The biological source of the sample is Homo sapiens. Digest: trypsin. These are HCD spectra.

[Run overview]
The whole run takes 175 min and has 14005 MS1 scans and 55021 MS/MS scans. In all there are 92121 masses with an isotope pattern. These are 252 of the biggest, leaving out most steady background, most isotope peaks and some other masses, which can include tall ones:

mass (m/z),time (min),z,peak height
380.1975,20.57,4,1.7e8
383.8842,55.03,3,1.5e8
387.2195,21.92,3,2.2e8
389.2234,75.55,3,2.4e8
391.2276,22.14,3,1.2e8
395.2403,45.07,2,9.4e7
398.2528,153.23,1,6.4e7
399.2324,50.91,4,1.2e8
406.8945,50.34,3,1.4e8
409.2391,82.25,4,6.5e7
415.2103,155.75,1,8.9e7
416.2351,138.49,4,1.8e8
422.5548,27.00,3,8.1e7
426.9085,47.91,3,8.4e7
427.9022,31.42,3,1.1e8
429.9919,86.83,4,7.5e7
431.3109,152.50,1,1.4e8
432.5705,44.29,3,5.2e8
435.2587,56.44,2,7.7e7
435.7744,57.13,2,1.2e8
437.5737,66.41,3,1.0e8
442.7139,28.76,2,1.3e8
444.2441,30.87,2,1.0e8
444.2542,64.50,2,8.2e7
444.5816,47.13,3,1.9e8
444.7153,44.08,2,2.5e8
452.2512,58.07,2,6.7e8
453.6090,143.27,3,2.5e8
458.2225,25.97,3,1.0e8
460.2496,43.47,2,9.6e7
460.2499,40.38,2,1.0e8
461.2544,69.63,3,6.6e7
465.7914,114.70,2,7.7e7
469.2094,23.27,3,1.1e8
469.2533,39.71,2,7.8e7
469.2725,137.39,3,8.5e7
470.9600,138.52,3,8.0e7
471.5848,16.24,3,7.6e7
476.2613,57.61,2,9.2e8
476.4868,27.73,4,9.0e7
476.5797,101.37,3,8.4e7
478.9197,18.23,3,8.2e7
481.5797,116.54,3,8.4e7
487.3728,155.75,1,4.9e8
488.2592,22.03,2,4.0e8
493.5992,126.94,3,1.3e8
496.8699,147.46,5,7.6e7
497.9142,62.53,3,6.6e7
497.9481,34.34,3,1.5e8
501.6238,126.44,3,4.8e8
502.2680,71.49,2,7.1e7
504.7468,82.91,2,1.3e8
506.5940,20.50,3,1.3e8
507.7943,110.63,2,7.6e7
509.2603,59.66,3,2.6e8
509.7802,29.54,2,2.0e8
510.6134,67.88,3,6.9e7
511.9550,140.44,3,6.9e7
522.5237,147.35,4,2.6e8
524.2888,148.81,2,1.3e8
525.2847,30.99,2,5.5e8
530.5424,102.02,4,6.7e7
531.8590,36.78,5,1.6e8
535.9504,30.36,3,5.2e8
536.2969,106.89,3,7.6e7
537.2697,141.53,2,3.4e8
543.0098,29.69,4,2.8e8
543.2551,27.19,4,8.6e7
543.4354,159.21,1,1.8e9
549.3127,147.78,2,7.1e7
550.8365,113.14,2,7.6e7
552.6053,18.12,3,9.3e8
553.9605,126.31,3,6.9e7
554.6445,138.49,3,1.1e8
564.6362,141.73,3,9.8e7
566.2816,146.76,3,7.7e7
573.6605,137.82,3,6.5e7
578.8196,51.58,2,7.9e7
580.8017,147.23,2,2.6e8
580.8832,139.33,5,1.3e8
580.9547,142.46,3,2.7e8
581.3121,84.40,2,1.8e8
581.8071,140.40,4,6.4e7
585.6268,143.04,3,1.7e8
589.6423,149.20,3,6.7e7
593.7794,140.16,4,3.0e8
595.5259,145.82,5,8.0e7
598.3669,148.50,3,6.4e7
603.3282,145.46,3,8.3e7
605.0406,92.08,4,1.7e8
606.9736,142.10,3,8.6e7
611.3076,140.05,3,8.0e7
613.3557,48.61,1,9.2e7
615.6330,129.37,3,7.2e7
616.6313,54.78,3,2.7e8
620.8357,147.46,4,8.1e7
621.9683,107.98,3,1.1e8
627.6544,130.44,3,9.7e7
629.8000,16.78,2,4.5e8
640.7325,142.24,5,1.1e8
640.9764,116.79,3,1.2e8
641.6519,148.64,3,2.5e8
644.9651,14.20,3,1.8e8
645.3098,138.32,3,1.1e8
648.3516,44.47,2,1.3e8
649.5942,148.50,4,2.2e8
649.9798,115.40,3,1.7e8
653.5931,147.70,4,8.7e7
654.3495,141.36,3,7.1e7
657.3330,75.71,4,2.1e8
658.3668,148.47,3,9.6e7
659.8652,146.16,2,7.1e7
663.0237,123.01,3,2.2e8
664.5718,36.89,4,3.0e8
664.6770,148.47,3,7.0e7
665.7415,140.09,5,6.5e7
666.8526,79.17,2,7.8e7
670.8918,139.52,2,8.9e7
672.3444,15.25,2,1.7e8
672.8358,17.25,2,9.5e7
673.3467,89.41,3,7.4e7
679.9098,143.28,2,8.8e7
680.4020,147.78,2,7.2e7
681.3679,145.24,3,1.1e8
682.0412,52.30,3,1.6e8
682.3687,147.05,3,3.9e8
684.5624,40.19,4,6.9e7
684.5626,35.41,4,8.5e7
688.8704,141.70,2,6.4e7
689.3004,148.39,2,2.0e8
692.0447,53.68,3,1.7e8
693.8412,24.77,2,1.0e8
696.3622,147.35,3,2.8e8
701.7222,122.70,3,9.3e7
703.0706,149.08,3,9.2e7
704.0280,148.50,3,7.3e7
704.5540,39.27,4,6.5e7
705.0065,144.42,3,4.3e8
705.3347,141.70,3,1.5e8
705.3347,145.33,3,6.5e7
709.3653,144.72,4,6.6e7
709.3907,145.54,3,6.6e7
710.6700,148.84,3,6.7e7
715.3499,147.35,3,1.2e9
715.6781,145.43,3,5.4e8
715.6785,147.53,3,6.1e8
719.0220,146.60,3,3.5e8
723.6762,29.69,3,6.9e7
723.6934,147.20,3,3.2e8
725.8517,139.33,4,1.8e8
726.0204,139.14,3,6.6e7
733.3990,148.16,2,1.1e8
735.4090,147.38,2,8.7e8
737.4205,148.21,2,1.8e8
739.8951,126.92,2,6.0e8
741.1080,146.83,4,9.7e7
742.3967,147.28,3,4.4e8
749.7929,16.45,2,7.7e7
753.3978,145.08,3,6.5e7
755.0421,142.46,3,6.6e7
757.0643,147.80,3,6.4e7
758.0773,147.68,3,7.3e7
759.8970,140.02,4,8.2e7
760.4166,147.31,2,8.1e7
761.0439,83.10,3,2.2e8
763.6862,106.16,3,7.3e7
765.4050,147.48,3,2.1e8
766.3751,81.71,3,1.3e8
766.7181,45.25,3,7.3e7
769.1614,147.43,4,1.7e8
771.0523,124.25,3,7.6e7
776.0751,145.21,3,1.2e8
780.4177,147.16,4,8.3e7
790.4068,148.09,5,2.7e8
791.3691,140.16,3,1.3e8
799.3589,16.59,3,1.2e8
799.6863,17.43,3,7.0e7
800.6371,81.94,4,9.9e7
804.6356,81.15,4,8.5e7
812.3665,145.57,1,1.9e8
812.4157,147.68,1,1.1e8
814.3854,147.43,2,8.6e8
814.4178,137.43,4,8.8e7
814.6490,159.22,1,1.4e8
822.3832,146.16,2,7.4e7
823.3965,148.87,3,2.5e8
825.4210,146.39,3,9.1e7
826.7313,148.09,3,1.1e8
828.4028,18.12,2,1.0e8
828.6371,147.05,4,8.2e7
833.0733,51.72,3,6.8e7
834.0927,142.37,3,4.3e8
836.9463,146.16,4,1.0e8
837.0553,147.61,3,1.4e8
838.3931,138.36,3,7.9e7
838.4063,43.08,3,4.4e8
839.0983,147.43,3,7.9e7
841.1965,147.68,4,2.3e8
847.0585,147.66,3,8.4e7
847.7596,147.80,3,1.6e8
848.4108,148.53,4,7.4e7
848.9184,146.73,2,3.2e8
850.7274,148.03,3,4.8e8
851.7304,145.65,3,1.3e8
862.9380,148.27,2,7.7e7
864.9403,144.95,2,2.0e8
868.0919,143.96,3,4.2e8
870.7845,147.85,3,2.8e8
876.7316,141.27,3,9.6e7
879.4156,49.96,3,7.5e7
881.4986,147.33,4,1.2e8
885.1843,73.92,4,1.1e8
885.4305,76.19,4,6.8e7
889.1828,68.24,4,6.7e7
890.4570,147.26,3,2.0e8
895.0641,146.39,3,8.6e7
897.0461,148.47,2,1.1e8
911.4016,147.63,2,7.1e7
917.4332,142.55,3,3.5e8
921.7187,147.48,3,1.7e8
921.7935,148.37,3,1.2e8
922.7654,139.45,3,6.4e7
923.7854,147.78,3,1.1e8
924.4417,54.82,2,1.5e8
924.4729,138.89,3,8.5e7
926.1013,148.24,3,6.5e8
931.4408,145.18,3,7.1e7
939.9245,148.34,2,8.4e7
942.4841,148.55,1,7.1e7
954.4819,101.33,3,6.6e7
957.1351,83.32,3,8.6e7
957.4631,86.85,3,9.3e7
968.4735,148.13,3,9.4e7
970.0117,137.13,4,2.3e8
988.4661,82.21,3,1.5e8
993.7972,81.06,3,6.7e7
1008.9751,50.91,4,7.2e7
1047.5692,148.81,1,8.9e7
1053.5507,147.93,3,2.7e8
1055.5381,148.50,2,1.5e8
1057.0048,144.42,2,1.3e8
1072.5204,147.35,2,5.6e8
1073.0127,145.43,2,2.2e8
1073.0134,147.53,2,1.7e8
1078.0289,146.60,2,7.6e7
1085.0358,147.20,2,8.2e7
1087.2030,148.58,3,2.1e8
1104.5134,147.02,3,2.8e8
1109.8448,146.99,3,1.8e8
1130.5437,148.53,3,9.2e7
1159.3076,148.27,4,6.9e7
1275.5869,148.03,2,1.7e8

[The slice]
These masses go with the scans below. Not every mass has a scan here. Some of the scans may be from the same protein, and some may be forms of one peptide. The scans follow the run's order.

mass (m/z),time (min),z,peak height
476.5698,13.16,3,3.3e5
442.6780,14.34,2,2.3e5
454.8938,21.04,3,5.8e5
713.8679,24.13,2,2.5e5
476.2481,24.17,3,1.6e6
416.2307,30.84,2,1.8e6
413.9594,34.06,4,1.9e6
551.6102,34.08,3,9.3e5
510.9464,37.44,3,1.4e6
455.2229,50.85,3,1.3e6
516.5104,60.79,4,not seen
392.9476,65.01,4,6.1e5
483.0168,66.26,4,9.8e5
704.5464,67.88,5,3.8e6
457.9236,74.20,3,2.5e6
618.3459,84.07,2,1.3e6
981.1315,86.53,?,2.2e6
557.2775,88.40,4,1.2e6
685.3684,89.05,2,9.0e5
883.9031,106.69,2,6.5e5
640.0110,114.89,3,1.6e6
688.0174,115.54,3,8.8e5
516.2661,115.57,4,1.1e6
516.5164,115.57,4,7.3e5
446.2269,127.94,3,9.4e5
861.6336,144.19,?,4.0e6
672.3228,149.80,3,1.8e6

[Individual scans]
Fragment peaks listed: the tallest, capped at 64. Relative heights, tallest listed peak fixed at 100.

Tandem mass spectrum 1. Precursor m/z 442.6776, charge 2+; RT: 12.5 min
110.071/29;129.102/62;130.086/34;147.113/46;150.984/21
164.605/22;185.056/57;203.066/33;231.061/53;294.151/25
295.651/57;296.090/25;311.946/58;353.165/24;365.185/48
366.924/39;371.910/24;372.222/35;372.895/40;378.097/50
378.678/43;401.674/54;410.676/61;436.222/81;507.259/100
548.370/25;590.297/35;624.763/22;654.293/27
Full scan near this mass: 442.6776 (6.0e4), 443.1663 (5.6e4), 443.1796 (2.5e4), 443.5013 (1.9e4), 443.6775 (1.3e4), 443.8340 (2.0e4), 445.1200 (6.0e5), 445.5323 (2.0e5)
Interpreted peaks: 147.113 y1, 507.259 y4, 654.293 y5, 231.061 b2, 378.097 b3, 129.102 y1-H2O, 130.086 y1-NH3, 590.297 y5-CH4SO, 203.066 a2, 410.676 p-CH4SO++
Proposed sequence: DDM[Oxidation]TC[Carbamidomethyl]VK 0.98
From: 4-trimethylaminobutyraldehyde dehydrogenase (ALDH9A1, P49189)

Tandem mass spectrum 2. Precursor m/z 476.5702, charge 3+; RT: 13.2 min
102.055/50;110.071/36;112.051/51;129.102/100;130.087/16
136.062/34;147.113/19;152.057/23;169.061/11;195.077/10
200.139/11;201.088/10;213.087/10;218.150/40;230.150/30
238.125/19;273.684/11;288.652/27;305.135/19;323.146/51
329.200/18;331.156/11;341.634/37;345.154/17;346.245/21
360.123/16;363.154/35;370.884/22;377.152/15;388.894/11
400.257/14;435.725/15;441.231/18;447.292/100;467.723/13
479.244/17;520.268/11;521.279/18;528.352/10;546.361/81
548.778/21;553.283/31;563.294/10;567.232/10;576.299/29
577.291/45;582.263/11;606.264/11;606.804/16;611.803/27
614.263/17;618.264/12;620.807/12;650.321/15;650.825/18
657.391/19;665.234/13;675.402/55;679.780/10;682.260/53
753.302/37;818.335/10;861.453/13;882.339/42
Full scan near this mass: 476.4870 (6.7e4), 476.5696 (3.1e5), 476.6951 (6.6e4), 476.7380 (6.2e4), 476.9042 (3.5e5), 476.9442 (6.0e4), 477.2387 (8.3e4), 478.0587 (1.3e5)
Interpreted peaks: 147.113 y1, 218.150 y2, 346.245 y3, 447.292 y4, 546.361 y5, 273.684 y5++, 675.402 y6, 553.283 y10++, 323.146 b3, 567.232 b5, 682.260 b6, 341.634 b6++, 753.302 b7, 377.152 b7++, 882.339 b8, 129.102 y1-H2O, 130.087 y1-NH3, 200.139 y2-H2O, 528.352 y5-H2O, 657.391 y6-H2O, 329.200 y6-H2O++, 521.279 y10-CH4SO++, 169.061 b2-NH3, 305.135 b3-H2O, 618.264 b6-CH4SO, 665.234 b6-NH3, 201.088 internal AE, 230.150 internal TK, 360.123 internal PM[Oxidation]D, 400.257 internal VTKA, 102.055 Imm-E, 110.071 Imm-H
Proposed sequence: ANHPM[Oxidation]DAEVTKAK 0.99
From: AP-2 complex subunit alpha-1 (AP2A1, O95782)

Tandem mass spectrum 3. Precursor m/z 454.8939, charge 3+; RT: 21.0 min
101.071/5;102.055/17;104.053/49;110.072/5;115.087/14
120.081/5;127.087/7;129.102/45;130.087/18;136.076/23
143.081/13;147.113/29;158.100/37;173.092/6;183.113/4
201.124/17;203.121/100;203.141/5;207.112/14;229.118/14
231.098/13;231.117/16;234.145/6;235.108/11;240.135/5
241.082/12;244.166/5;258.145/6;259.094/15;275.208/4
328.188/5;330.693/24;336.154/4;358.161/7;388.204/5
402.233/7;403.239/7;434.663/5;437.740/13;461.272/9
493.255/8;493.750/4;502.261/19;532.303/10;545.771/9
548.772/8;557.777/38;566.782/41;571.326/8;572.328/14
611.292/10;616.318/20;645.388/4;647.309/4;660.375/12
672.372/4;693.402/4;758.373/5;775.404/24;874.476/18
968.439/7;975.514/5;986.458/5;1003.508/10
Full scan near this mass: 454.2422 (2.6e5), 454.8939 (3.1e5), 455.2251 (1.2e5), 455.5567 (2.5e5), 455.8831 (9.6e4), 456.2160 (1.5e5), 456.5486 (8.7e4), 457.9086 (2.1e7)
Interpreted peaks: 147.113 y1, 660.375 y6, 330.693 y6++, 775.404 y7, 388.204 y7++, 874.476 y8, 437.740 y8++, 1003.508 y9, 502.261 y9++, 566.782 y10++, 616.318 y11++, 231.117 b2, 129.102 y1-H2O, 130.087 y1-NH3, 258.145 y2-NH3, 758.373 y7-NH3, 493.255 y9-H2O++, 493.750 y9-NH3++, 557.777 y10-H2O++, 203.121 a2, 173.092 internal AT, 201.124 internal VE-CO, 229.118 internal VE, 231.098 internal EE-CO, 241.082 internal EE-H2O, 259.094 internal EE, 358.161 internal VEE, 101.071 Imm-Q, 102.055 Imm-E, 104.053 Imm-M
Proposed sequence: MVEEVDGRATQK 0.99
From: Receptor-type tyrosine-protein phosphatase delta (PTPRD, P23468)

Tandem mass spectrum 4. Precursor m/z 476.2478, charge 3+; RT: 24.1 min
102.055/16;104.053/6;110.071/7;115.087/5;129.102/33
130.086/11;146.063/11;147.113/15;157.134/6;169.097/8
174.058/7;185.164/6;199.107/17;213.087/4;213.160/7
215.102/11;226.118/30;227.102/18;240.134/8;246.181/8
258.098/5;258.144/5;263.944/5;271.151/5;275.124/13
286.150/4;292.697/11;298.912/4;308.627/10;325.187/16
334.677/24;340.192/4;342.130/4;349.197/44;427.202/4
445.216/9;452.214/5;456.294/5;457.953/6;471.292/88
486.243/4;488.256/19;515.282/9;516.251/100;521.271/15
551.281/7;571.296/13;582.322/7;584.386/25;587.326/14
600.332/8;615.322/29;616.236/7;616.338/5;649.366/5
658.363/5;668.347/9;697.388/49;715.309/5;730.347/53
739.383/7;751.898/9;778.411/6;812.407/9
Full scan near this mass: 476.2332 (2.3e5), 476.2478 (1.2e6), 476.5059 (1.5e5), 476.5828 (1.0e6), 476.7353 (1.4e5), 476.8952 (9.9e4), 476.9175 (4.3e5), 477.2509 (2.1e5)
Interpreted peaks: 147.113 y1, 246.181 y2, 471.292 y4, 600.332 y5, 697.388 y6, 349.197 y6++, 812.407 y7, 271.151 b2, 445.216 b4, 516.251 b5, 615.322 b6, 730.347 b7, 129.102 y1-H2O, 130.086 y1-NH3, 582.322 y5-H2O, 340.192 y6-H2O++, 427.202 b4-H2O, 488.256 a5, 587.326 a6, 199.107 internal PE-CO, 213.087 internal DP, 215.102 internal VD, 226.118 internal PQ, 227.102 internal PE, 240.134 internal SAV-H2O, 258.144 internal SAV, 325.187 internal PQV, 342.130 internal DPE, 452.214 internal PEPQ, 551.281 internal PEPQV, 102.055 Imm-E
Proposed sequence: NRSSAVDPEPQVK 0.99
From: Heterochromatin protein 1-binding protein 3 (HP1BP3, Q5SSJ5)

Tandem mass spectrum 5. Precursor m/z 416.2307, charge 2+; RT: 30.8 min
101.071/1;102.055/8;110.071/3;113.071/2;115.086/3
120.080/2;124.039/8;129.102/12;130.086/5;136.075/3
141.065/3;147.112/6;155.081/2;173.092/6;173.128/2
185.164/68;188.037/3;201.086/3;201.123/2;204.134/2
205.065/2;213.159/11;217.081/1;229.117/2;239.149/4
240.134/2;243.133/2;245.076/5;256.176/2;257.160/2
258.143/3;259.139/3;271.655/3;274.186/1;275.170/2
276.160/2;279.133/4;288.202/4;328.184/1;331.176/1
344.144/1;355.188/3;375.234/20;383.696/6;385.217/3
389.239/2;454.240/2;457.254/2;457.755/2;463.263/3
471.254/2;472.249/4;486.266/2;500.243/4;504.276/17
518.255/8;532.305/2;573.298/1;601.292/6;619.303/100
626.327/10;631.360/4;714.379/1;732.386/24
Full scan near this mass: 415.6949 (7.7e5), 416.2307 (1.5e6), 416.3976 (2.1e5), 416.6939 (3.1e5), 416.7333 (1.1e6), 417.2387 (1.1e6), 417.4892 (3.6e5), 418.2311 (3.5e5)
Interpreted peaks: 147.112 y1, 275.170 y2, 504.276 y4, 619.303 y5, 732.386 y6, 213.159 b2, 328.184 b3, 129.102 y1-H2O, 130.086 y1-NH3, 257.160 y2-H2O, 258.143 y2-NH3, 385.217 y3-H2O, 486.266 y4-H2O, 601.292 y5-H2O, 714.379 y6-H2O, 185.164 a2, 201.123 internal ID-CO, 217.081 internal DT, 229.117 internal ID, 101.071 Imm-Q
Proposed sequence: VIDTQQK 0.98
From: Prefoldin subunit 1 (PFDN1, O60925)

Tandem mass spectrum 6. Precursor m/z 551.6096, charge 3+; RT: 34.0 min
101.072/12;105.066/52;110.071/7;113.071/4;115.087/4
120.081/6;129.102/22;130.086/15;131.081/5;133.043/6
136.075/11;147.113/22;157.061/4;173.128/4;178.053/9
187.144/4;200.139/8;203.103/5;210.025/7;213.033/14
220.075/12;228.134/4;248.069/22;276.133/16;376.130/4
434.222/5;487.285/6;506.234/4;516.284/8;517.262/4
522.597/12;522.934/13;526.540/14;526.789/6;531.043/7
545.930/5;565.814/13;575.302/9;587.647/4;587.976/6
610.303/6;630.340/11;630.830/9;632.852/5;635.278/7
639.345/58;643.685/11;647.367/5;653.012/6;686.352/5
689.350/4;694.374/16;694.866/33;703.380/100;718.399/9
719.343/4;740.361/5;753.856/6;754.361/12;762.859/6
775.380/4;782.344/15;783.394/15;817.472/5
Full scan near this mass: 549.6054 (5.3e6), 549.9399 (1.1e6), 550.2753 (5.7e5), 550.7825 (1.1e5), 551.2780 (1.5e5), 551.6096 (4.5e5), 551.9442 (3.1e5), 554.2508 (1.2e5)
Interpreted peaks: 147.113 y1, 434.222 y4, 516.284 y9++, 565.814 y10++, 639.345 y11++, 703.380 y12++, 783.394 y13++, 522.597 y13+++, 248.069 b2, 376.130 b3, 610.303 b10++, 753.856 b13++, 129.102 y1-H2O, 130.086 y1-NH3, 630.340 y11-H2O++, 630.830 y11-NH3++, 694.374 y12-H2O++, 694.866 y12-NH3++, 220.075 a2, 545.930 p-NH3+++, 276.133 internal QF, 101.072 Imm-Q, 120.081 Imm-F, 133.043 Imm-C(cam), 522.934 y13+++ 13C
Proposed sequence: SC[Carbamidomethyl]QFVAVRRDTGEK 0.99
From: Bifunctional glutamate/proline--tRNA ligase (EPRS1, P07814)

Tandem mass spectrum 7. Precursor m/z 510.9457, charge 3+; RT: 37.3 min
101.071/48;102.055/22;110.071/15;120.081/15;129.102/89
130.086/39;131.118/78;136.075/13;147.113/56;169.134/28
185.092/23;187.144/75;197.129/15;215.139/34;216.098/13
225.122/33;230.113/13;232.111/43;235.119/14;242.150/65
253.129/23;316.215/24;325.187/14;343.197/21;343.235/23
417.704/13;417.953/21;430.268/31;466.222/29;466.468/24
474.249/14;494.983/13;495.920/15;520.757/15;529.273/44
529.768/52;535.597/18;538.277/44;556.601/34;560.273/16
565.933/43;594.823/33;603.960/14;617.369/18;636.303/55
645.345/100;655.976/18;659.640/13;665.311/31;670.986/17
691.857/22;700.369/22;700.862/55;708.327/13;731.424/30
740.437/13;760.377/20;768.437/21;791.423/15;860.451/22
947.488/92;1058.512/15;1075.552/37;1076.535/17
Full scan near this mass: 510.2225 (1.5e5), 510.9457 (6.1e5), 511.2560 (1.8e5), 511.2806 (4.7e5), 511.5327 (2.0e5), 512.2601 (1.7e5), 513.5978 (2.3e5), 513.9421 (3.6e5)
Interpreted peaks: 147.113 y1, 617.369 y5, 731.424 y6, 860.451 y7, 947.488 y8, 474.249 y8++, 1075.552 y9, 538.277 y9++, 594.823 y10++, 645.345 y11++, 242.150 b2, 343.197 b3, 129.102 y1-H2O, 130.086 y1-NH3, 1058.512 y9-NH3, 529.273 y9-H2O++, 529.768 y9-NH3++, 700.369 y12-H2O++, 700.862 y12-NH3++, 225.122 b2-NH3, 325.187 b3-H2O, 187.144 internal TL-CO, 197.129 internal TL-H2O, 215.139 internal TL, 216.098 internal QS, 230.113 internal QT, 101.071 Imm-Q, 102.055 Imm-E
Proposed sequence: LQTLQSENSNLRK 0.99
From: ARF GTPase-activating protein GIT2 (GIT2, Q14161)

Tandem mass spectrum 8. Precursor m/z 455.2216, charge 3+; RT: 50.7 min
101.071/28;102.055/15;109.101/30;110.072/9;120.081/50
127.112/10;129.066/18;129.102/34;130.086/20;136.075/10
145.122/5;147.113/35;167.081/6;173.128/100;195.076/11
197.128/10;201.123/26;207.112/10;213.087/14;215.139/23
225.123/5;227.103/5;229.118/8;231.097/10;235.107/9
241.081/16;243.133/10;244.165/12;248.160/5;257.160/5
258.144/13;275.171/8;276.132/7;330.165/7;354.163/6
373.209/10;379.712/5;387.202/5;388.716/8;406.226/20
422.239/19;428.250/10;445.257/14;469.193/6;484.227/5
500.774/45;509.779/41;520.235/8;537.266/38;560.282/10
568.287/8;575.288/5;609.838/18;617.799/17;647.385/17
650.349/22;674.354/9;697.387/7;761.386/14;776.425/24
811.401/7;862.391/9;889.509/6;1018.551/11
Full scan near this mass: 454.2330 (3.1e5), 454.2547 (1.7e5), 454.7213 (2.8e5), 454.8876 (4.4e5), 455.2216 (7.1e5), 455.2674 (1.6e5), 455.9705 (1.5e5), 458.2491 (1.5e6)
Interpreted peaks: 147.113 y1, 647.385 y6, 776.425 y7, 388.716 y7++, 889.509 y8, 445.257 y8++, 129.102 y1-H2O, 130.086 y1-NH3, 379.712 y7-H2O++, 241.081 b2-H2O, 102.055 a1, 231.097 a2
Proposed sequence: EEESLENISSVK 0.90
From: Rab3 GTPase-activating protein catalytic subunit (RAB3GAP1, Q15042)

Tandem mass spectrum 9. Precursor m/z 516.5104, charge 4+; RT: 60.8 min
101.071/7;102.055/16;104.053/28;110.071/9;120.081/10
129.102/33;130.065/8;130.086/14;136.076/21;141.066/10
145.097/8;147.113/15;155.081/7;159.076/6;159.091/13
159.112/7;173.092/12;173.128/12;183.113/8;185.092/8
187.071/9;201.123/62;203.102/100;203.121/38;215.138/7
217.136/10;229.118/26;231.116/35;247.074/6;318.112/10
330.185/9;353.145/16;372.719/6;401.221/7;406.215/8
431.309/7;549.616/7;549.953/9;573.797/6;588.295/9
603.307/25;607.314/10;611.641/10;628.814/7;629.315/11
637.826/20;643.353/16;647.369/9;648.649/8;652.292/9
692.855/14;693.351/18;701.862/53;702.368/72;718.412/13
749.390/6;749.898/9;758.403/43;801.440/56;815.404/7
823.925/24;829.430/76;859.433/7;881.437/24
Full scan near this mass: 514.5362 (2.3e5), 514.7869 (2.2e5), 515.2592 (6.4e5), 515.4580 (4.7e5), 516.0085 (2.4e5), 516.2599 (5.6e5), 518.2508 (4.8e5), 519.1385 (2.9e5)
Interpreted peaks: nothing assigned
Proposed sequence: no reliable match

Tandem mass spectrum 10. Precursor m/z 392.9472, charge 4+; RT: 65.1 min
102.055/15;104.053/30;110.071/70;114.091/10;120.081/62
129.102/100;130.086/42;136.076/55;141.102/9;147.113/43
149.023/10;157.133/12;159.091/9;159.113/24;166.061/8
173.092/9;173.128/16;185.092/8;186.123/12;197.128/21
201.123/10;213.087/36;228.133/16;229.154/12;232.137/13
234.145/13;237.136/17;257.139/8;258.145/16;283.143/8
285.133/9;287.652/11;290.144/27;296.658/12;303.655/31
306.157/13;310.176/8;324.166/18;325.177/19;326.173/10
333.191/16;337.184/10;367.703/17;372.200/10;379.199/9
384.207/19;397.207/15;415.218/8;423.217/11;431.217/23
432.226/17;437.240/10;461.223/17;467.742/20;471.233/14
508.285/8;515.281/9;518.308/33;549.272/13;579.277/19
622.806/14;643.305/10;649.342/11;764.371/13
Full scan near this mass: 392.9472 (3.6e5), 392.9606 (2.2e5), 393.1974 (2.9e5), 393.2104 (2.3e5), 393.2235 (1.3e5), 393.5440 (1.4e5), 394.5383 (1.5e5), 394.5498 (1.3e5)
Interpreted peaks: 147.113 y1, 234.145 y2, 367.703 y6++, 432.226 y7++, 467.742 y8++, 549.272 y9++, 622.806 y10++, 461.223 y11+++, 324.166 b3, 471.233 b4, 129.102 y1-H2O, 130.086 y1-NH3, 201.123 y4-NH3++, 423.217 y7-H2O++, 306.157 b3-H2O, 159.113 a2, 102.055 Imm-E, 110.071 Imm-H, 120.081 Imm-F, 136.076 Imm-Y
Proposed sequence: SVHFYAEC[Carbamidomethyl]RALSK as its M+1 isotope 0.99
From: Protein phosphatase 1 regulatory subunit 21 (PPP1R21, Q6ZMI0)

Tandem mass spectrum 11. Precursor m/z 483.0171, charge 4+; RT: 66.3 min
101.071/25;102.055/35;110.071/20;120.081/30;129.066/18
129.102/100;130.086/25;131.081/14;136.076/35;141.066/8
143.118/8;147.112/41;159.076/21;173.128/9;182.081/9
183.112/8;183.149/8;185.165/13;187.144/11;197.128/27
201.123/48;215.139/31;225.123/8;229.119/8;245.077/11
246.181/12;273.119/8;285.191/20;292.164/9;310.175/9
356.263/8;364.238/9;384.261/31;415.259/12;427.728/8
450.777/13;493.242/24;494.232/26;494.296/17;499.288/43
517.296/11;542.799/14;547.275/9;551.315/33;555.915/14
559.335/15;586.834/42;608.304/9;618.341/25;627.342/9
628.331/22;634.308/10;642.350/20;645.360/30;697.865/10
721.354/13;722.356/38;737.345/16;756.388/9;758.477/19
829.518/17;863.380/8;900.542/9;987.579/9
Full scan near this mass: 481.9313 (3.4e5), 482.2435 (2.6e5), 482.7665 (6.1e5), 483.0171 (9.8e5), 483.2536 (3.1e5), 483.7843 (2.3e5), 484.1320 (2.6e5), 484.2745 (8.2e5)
Interpreted peaks: 147.112 y1, 517.296 y4, 758.477 y6, 829.518 y7, 415.259 y7++, 900.542 y8, 450.777 y8++, 987.579 y9, 494.296 y9++, 551.315 y10++, 586.834 y11++, 285.191 b3, 384.261 b4, 499.288 b5, 628.331 b6, 756.388 b7, 129.102 y1-H2O, 130.086 y1-NH3, 542.799 y10-NH3++, 642.350 y12-NH3++, 697.865 b14-NH3++, 356.263 a4, 273.119 internal ANS, 101.071 Imm-Q, 102.055 Imm-E
Proposed sequence: KGVVDEQANSAALKEQLK as its M+1 isotope 0.99
From: Protein phosphatase 1 regulatory subunit 21 (PPP1R21, Q6ZMI0)

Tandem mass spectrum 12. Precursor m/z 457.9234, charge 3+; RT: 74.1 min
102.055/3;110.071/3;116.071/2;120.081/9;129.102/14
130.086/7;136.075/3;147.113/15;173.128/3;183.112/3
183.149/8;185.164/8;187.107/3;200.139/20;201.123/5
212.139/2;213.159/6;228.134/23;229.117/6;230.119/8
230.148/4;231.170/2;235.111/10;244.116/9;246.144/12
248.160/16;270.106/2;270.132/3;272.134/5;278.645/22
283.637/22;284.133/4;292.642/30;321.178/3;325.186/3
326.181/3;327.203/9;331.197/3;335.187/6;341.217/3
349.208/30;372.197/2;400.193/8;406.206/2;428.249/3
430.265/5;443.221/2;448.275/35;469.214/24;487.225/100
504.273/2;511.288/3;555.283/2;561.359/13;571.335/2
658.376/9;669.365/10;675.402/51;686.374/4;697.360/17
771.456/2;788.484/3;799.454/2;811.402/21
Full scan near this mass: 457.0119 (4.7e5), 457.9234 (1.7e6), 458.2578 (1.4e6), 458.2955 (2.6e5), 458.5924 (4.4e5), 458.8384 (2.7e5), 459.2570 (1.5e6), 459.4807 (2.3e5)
Interpreted peaks: 147.113 y1, 248.160 y2, 349.208 y3, 448.275 y4, 561.359 y5, 675.402 y6, 788.484 y7, 272.134 b2, 400.193 b3, 487.225 b4, 244.116 b4++, 292.642 b5++, 697.360 b6, 811.402 b7, 406.206 b7++, 129.102 y1-H2O, 130.086 y1-NH3, 230.148 y2-H2O, 116.071 y2-NH3++, 331.197 y3-H2O, 430.265 y4-H2O, 658.376 y6-NH3, 771.456 y7-NH3, 469.214 b4-H2O, 235.111 b4-H2O++, 283.637 b5-H2O++, 372.197 a3, 669.365 a6, 173.128 internal VT-CO, 183.112 internal VT-H2O, 185.164 internal IV-CO, 200.139 internal IN-CO, 201.123 internal VT, 213.159 internal IV, 228.134 internal IN, 325.186 internal PIN, 327.203 internal NIV, 341.217 internal INI, 428.249 internal NIVT
Proposed sequence: DRQSPINIVTTK 0.99
From: Carbonic anhydrase 4 (CA4, P22748)

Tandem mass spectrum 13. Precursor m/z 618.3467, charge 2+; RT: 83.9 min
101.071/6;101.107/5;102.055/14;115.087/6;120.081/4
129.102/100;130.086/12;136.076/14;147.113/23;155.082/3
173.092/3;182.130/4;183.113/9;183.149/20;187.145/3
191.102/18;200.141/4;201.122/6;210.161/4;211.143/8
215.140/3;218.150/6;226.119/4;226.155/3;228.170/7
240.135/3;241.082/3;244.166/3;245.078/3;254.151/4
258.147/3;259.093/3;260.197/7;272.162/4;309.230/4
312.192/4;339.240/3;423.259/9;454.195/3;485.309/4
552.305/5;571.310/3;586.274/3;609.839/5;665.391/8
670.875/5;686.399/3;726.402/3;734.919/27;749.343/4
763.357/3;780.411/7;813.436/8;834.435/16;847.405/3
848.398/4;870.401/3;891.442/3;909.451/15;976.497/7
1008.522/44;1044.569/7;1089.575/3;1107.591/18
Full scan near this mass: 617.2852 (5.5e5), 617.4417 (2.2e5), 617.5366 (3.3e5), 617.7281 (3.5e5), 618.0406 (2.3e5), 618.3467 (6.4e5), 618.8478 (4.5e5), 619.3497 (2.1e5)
Interpreted peaks: 147.113 y1, 260.197 y2, 423.259 y3, 552.305 y4, 665.391 y5, 780.411 y6, 909.451 y7, 1008.522 y8, 1107.591 y9, 228.170 b2, 571.310 b5, 813.436 b7, 976.497 b8, 1089.575 b9, 129.102 y1-H2O, 130.086 y1-NH3, 891.442 y7-H2O, 210.161 b2-H2O, 211.143 b2-NH3, 309.230 b3-H2O, 101.107 a1, 609.839 p-NH3++, 102.055 Imm-E, 136.076 Imm-Y
Proposed sequence: KVVEDIEYLK 0.99
From: NADH dehydrogenase [ubiquinone] 1 alpha subcomplex subunit 10, mitochondrial (NDUFA10, O95299)

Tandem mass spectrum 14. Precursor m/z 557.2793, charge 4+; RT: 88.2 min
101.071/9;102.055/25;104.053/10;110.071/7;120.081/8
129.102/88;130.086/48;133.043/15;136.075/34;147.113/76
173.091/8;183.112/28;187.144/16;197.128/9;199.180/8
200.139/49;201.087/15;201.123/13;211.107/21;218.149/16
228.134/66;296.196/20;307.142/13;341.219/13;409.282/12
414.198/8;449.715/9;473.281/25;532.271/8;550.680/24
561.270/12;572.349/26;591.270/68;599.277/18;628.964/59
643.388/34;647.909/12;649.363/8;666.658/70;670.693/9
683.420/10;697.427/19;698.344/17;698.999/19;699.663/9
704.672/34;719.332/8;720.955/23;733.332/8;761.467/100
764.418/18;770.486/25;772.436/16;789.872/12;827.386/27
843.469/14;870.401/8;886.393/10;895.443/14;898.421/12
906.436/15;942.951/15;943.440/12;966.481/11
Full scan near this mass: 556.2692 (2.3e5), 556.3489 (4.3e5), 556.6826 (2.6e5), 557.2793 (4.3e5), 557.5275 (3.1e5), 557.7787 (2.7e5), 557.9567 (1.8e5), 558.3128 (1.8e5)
Interpreted peaks: 147.113 y1, 307.142 y2, 906.436 y7, 561.270 y9++, 886.393 y14++, 591.270 y14+++, 942.951 y15++, 628.964 y15+++, 666.658 y16+++, 704.672 y17+++, 228.134 b2, 341.219 b3, 129.102 y1-H2O, 130.086 y1-NH3, 211.107 b2-NH3, 200.139 a2, 101.071 Imm-Q, 102.055 Imm-E, 133.043 Imm-C(cam), 136.075 Imm-Y
Proposed sequence: LNLLGRC[Carbamidomethyl]NYSQSERNLC[Carbamidomethyl]K as its M+1 isotope 0.90
From: Zinc finger CCCH-type antiviral protein 1 (ZC3HAV1, Q7Z2W4)

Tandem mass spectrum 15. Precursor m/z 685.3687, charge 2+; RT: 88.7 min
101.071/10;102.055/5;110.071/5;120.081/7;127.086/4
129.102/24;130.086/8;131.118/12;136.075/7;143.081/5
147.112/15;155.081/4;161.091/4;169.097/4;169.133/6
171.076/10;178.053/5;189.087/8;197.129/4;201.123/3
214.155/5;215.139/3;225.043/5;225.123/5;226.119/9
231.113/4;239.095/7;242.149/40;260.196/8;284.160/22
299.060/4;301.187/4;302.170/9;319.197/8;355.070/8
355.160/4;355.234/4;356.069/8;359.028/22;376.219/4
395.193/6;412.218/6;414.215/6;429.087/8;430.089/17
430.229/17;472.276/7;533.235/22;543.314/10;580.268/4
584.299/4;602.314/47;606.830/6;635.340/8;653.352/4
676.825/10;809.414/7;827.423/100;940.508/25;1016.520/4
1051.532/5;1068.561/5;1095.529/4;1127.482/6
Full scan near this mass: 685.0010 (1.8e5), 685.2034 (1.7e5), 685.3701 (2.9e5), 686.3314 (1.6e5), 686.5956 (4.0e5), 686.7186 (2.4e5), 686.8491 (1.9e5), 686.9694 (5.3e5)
Interpreted peaks: 147.112 y1, 319.197 y3, 376.219 y4, 602.314 y6, 827.423 y8, 414.215 y8++, 940.508 y9, 1068.561 y10, 189.087 b2, 302.170 b3, 430.229 b4, 543.314 b5, 1051.532 b10, 129.102 y1-H2O, 130.086 y1-NH3, 301.187 y3-H2O, 584.299 y6-H2O, 809.414 y8-H2O, 171.076 b2-H2O, 284.160 b3-H2O, 412.218 b4-H2O, 161.091 a2, 197.129 internal TL-H2O, 214.155 internal LQ-CO, 215.139 internal TL, 226.119 internal PQ, 242.149 internal LQ, 355.160 internal QPE, 355.234 internal LQL, 580.268 internal PQPEGA, 101.071 Imm-Q, 102.055 Imm-E
Proposed sequence: STLQLPQPEGATK 0.99
From: Regulating synaptic membrane exocytosis protein 3 (RIMS3, Q9UJD0)

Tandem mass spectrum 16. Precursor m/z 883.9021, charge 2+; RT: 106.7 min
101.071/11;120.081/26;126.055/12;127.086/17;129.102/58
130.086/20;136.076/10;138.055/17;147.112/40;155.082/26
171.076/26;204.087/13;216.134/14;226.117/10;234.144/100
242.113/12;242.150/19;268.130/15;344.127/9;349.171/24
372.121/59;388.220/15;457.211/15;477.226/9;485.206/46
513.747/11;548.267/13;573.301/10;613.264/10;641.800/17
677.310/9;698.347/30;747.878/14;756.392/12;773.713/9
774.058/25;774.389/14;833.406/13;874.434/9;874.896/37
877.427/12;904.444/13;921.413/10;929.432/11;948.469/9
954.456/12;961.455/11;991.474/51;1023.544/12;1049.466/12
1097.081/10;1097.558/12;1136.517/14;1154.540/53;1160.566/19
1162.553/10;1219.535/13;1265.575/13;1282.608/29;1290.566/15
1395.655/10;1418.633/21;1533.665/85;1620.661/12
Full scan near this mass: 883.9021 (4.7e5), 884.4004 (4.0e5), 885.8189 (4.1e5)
Interpreted peaks: 147.112 y1, 234.144 y2, 349.171 y3, 477.226 y4, 548.267 y5, 677.310 y6, 833.406 y7, 904.444 y8, 991.474 y9, 1154.540 y10, 1282.608 y11, 641.800 y11++, 698.347 y12++, 747.878 y13++, 372.121 b3, 485.206 b4, 613.264 b5, 1219.535 b10, 1290.566 b11, 1418.633 b12, 1533.665 b13, 129.102 y1-H2O, 130.086 y1-NH3, 216.134 y2-H2O, 1136.517 y10-H2O, 1265.575 y11-NH3, 344.127 a3, 457.211 a4, 874.896 p-H2O++, 242.150 internal LQ, 101.071 Imm-Q, 136.076 Imm-Y
Proposed sequence: C[Pyro-carbamidomethyl]EVLQYSAREAQDSK 0.75; else something else 0.25
From: NADH dehydrogenase [ubiquinone] 1 alpha subcomplex subunit 10, mitochondrial (NDUFA10, O95299), if the peptide is right

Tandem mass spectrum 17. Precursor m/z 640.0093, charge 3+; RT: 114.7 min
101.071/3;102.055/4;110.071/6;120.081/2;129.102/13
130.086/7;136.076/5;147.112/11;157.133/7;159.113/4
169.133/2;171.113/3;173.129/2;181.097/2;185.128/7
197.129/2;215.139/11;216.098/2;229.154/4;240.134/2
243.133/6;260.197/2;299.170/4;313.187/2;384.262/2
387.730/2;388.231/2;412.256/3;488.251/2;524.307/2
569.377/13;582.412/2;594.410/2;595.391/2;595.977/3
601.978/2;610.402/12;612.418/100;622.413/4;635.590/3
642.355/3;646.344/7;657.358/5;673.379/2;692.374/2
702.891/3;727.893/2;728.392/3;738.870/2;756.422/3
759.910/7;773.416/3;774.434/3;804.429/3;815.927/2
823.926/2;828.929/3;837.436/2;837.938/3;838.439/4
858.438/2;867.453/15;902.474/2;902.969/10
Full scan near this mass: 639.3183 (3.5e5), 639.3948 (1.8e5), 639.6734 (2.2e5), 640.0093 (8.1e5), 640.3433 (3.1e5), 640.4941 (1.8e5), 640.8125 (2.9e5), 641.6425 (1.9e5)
Interpreted peaks: 147.112 y1, 692.374 y6, 646.344 y11++, 702.891 y12++, 759.910 y13++, 823.926 y14++, 867.453 y15++, 902.969 y16++, 185.128 b2, 129.102 y1-H2O, 130.086 y1-NH3, 858.438 y15-H2O++, 157.133 a2, 101.071 Imm-Q, 102.055 Imm-E
Proposed sequence: LASQNISRLQDELTTTK 0.99
From: Protein phosphatase 1 regulatory subunit 21 (PPP1R21, Q6ZMI0)

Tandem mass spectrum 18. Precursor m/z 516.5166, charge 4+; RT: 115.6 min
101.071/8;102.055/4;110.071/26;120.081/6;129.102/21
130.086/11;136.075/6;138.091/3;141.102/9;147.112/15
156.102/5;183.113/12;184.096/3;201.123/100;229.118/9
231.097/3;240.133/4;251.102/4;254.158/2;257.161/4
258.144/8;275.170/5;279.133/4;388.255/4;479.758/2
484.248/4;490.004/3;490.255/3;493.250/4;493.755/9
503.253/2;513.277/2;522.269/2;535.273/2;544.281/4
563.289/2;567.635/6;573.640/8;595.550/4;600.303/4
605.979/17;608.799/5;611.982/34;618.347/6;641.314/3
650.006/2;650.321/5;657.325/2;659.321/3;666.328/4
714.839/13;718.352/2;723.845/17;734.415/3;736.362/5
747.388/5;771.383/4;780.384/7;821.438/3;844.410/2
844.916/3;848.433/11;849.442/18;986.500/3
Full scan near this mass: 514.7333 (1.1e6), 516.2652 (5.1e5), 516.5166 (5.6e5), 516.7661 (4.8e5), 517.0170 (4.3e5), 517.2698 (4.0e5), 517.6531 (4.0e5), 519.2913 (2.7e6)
Interpreted peaks: 147.112 y1, 275.170 y2, 138.091 y2++, 388.255 y3, 618.347 y5, 747.388 y6, 848.433 y7, 493.250 y8++, 573.640 y14+++, 611.982 y15+++, 229.118 b2, 129.102 y1-H2O, 130.086 y1-NH3, 257.161 y2-H2O, 258.144 y2-NH3, 484.248 y8-H2O++, 201.123 a2, 231.097 internal TE, 522.269 internal YTRT, 101.071 Imm-Q, 102.055 Imm-E, 110.071 Imm-H, 136.075 Imm-Y, 493.755 y8++ 13C, 849.442 y7 13C
Proposed sequence: DLDYTRTVLHTETEIQK as its M+1 isotope 0.99
From: Guanine nucleotide exchange protein SMCR8 (SMCR8, Q8TEV9)

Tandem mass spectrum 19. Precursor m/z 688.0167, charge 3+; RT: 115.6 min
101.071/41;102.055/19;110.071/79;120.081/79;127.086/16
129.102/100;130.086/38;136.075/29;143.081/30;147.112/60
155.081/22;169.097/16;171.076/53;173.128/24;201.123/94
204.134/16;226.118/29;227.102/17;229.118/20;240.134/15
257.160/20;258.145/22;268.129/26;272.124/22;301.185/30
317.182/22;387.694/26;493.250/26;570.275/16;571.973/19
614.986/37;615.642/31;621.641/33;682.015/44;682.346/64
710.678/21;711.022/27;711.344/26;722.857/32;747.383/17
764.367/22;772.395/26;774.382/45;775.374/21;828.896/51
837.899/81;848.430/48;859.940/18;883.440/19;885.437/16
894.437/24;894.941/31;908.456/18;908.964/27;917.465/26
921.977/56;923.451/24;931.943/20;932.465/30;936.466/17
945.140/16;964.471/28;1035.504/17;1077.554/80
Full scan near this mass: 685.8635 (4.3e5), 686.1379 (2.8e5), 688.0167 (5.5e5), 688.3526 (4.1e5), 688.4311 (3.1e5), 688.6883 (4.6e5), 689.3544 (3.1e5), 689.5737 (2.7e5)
Interpreted peaks: 147.112 y1, 747.383 y6, 848.430 y7, 493.250 y8++, 917.465 y15++, 229.118 b2, 764.367 b6, 964.471 b8, 1077.554 b9, 722.857 b12++, 837.899 b14++, 894.437 b15++, 129.102 y1-H2O, 130.086 y1-NH3, 257.160 y2-H2O, 258.145 y2-NH3, 908.456 y15-H2O++, 908.964 y15-NH3++, 828.896 b14-H2O++, 885.437 b15-H2O++, 201.123 a2, 682.015 p-H2O+++, 682.346 p-NH3+++, 101.071 Imm-Q, 102.055 Imm-E, 110.071 Imm-H, 136.075 Imm-Y, 894.941 b15++ 13C
Proposed sequence: DLDYTRTVLHTETEIQK 0.99
From: Guanine nucleotide exchange protein SMCR8 (SMCR8, Q8TEV9)

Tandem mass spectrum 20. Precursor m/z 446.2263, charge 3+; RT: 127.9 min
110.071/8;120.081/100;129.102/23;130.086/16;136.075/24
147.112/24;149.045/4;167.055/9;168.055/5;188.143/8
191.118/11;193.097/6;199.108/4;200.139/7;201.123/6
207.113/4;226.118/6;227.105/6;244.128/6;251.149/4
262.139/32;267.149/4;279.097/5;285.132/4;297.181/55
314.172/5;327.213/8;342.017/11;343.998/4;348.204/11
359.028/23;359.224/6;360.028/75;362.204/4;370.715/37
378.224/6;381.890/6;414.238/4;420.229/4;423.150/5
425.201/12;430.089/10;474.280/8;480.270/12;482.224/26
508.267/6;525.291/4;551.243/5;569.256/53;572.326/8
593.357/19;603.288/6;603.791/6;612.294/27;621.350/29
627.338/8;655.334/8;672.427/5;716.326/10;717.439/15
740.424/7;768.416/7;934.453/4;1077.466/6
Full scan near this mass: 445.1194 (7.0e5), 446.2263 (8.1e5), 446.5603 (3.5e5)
Interpreted peaks: 147.112 y1, 262.139 y2, 425.201 y3, 482.224 y4, 569.256 y5, 285.132 y5++, 716.326 y6, 612.294 y10++, 327.213 b3, 474.280 b4, 621.350 b5, 768.416 b6, 129.102 y1-H2O, 130.086 y1-NH3, 244.128 y2-H2O, 551.243 y5-H2O, 603.288 y10-H2O++, 593.357 a5, 740.424 a6, 279.097 internal YD, 423.150 internal SGYD, 508.267 internal GRFF, 120.081 Imm-F, 136.075 Imm-Y, 603.791 y10-H2O++ 13C
Proposed sequence: LGRFFFSGYDK 0.99
From: Carbonic anhydrase 4 (CA4, P22748)

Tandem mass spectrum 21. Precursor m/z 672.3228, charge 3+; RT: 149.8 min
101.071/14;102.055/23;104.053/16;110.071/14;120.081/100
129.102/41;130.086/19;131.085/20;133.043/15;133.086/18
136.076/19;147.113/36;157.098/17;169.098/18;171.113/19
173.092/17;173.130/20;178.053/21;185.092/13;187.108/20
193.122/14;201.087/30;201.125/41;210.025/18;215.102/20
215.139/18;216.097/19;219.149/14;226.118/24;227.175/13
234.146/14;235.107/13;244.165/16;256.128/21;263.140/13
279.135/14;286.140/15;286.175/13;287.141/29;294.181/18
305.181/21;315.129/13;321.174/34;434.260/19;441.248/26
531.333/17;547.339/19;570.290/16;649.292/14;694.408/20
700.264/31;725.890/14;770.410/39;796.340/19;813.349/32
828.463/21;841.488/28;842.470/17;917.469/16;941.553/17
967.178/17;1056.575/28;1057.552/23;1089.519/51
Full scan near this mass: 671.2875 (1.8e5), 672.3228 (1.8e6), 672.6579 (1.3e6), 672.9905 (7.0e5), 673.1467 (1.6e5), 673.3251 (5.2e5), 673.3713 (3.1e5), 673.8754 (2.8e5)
Interpreted peaks: 147.113 y1, 294.181 y2, 441.248 y3, 570.290 y4, 770.410 y6, 917.469 y7, 1089.519 y9, 201.087 b2, 315.129 b3, 700.264 b6, 813.349 b7, 129.102 y1-H2O, 130.086 y1-NH3, 796.340 b7-NH3, 173.092 a2, 286.140 internal LGD, 101.071 Imm-Q, 102.055 Imm-E, 120.081 Imm-F, 133.043 Imm-C(cam)
Proposed sequence: AENPQC[Carbamidomethyl]LLGDFVTEFFK 0.99
From: Rab3 GTPase-activating protein catalytic subunit (RAB3GAP1, Q15042)

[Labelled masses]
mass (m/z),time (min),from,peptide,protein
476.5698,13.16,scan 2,ANHPM[Oxidation]DAEVTKAK,AP2A1
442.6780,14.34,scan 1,DDM[Oxidation]TC[Carbamidomethyl]VK,ALDH9A1
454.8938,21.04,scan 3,MVEEVDGRATQK,PTPRD
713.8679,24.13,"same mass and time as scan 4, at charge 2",NRSSAVDPEPQVK,HP1BP3
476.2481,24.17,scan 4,NRSSAVDPEPQVK,HP1BP3
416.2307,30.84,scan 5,VIDTQQK,PFDN1
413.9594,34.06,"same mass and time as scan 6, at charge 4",SC[Carbamidomethyl]QFVAVRRDTGEK,EPRS1
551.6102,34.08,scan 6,SC[Carbamidomethyl]QFVAVRRDTGEK,EPRS1
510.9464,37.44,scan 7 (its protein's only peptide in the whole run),LQTLQSENSNLRK,GIT2 (rests on one peptide)
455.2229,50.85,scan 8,EEESLENISSVK,RAB3GAP1
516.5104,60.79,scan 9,unknown,-
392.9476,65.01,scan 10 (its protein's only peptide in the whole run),SVHFYAEC[Carbamidomethyl]RALSK as its M+1 isotope,PPP1R21 (rests on one peptide)
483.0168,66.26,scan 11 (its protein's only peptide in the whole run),KGVVDEQANSAALKEQLK as its M+1 isotope,PPP1R21 (rests on one peptide)
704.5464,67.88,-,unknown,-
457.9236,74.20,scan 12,DRQSPINIVTTK,CA4
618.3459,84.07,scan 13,KVVEDIEYLK,NDUFA10
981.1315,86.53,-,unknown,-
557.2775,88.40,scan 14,LNLLGRC[Carbamidomethyl]NYSQSERNLC[Carbamidomethyl]K as its M+1 isotope,ZC3HAV1
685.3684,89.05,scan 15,STLQLPQPEGATK,RIMS3
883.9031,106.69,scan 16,C[Pyro-carbamidomethyl]EVLQYSAREAQDSK (uncertain),"NDUFA10, if the peptide is right"
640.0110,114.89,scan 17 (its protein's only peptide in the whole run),LASQNISRLQDELTTTK,PPP1R21 (rests on one peptide)
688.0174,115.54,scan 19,DLDYTRTVLHTETEIQK,SMCR8
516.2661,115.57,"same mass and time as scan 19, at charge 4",DLDYTRTVLHTETEIQK,SMCR8
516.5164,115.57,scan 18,DLDYTRTVLHTETEIQK as its M+1 isotope,SMCR8
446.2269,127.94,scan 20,LGRFFFSGYDK,CA4
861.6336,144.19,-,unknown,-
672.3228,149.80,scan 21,AENPQC[Carbamidomethyl]LLGDFVTEFFK,RAB3GAP1

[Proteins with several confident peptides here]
- Scans 8 and 21: 2 peptides of Rab3 GTPase-activating protein catalytic subunit (RAB3GAP1, Q15042). These scans cover residues 317-333 and 794-805 of its 981 residues.
- Scans 10, 11 and 17: 3 peptides of Protein phosphatase 1 regulatory subunit 21 (PPP1R21, Q6ZMI0). These scans cover residues 29-46, 689-701 and 719-735 of its 780 residues.
- Scans 12 and 20: 2 peptides of Carbonic anhydrase 4 (CA4, P22748). These scans cover residues 49-60 and 67-77 of its 312 residues.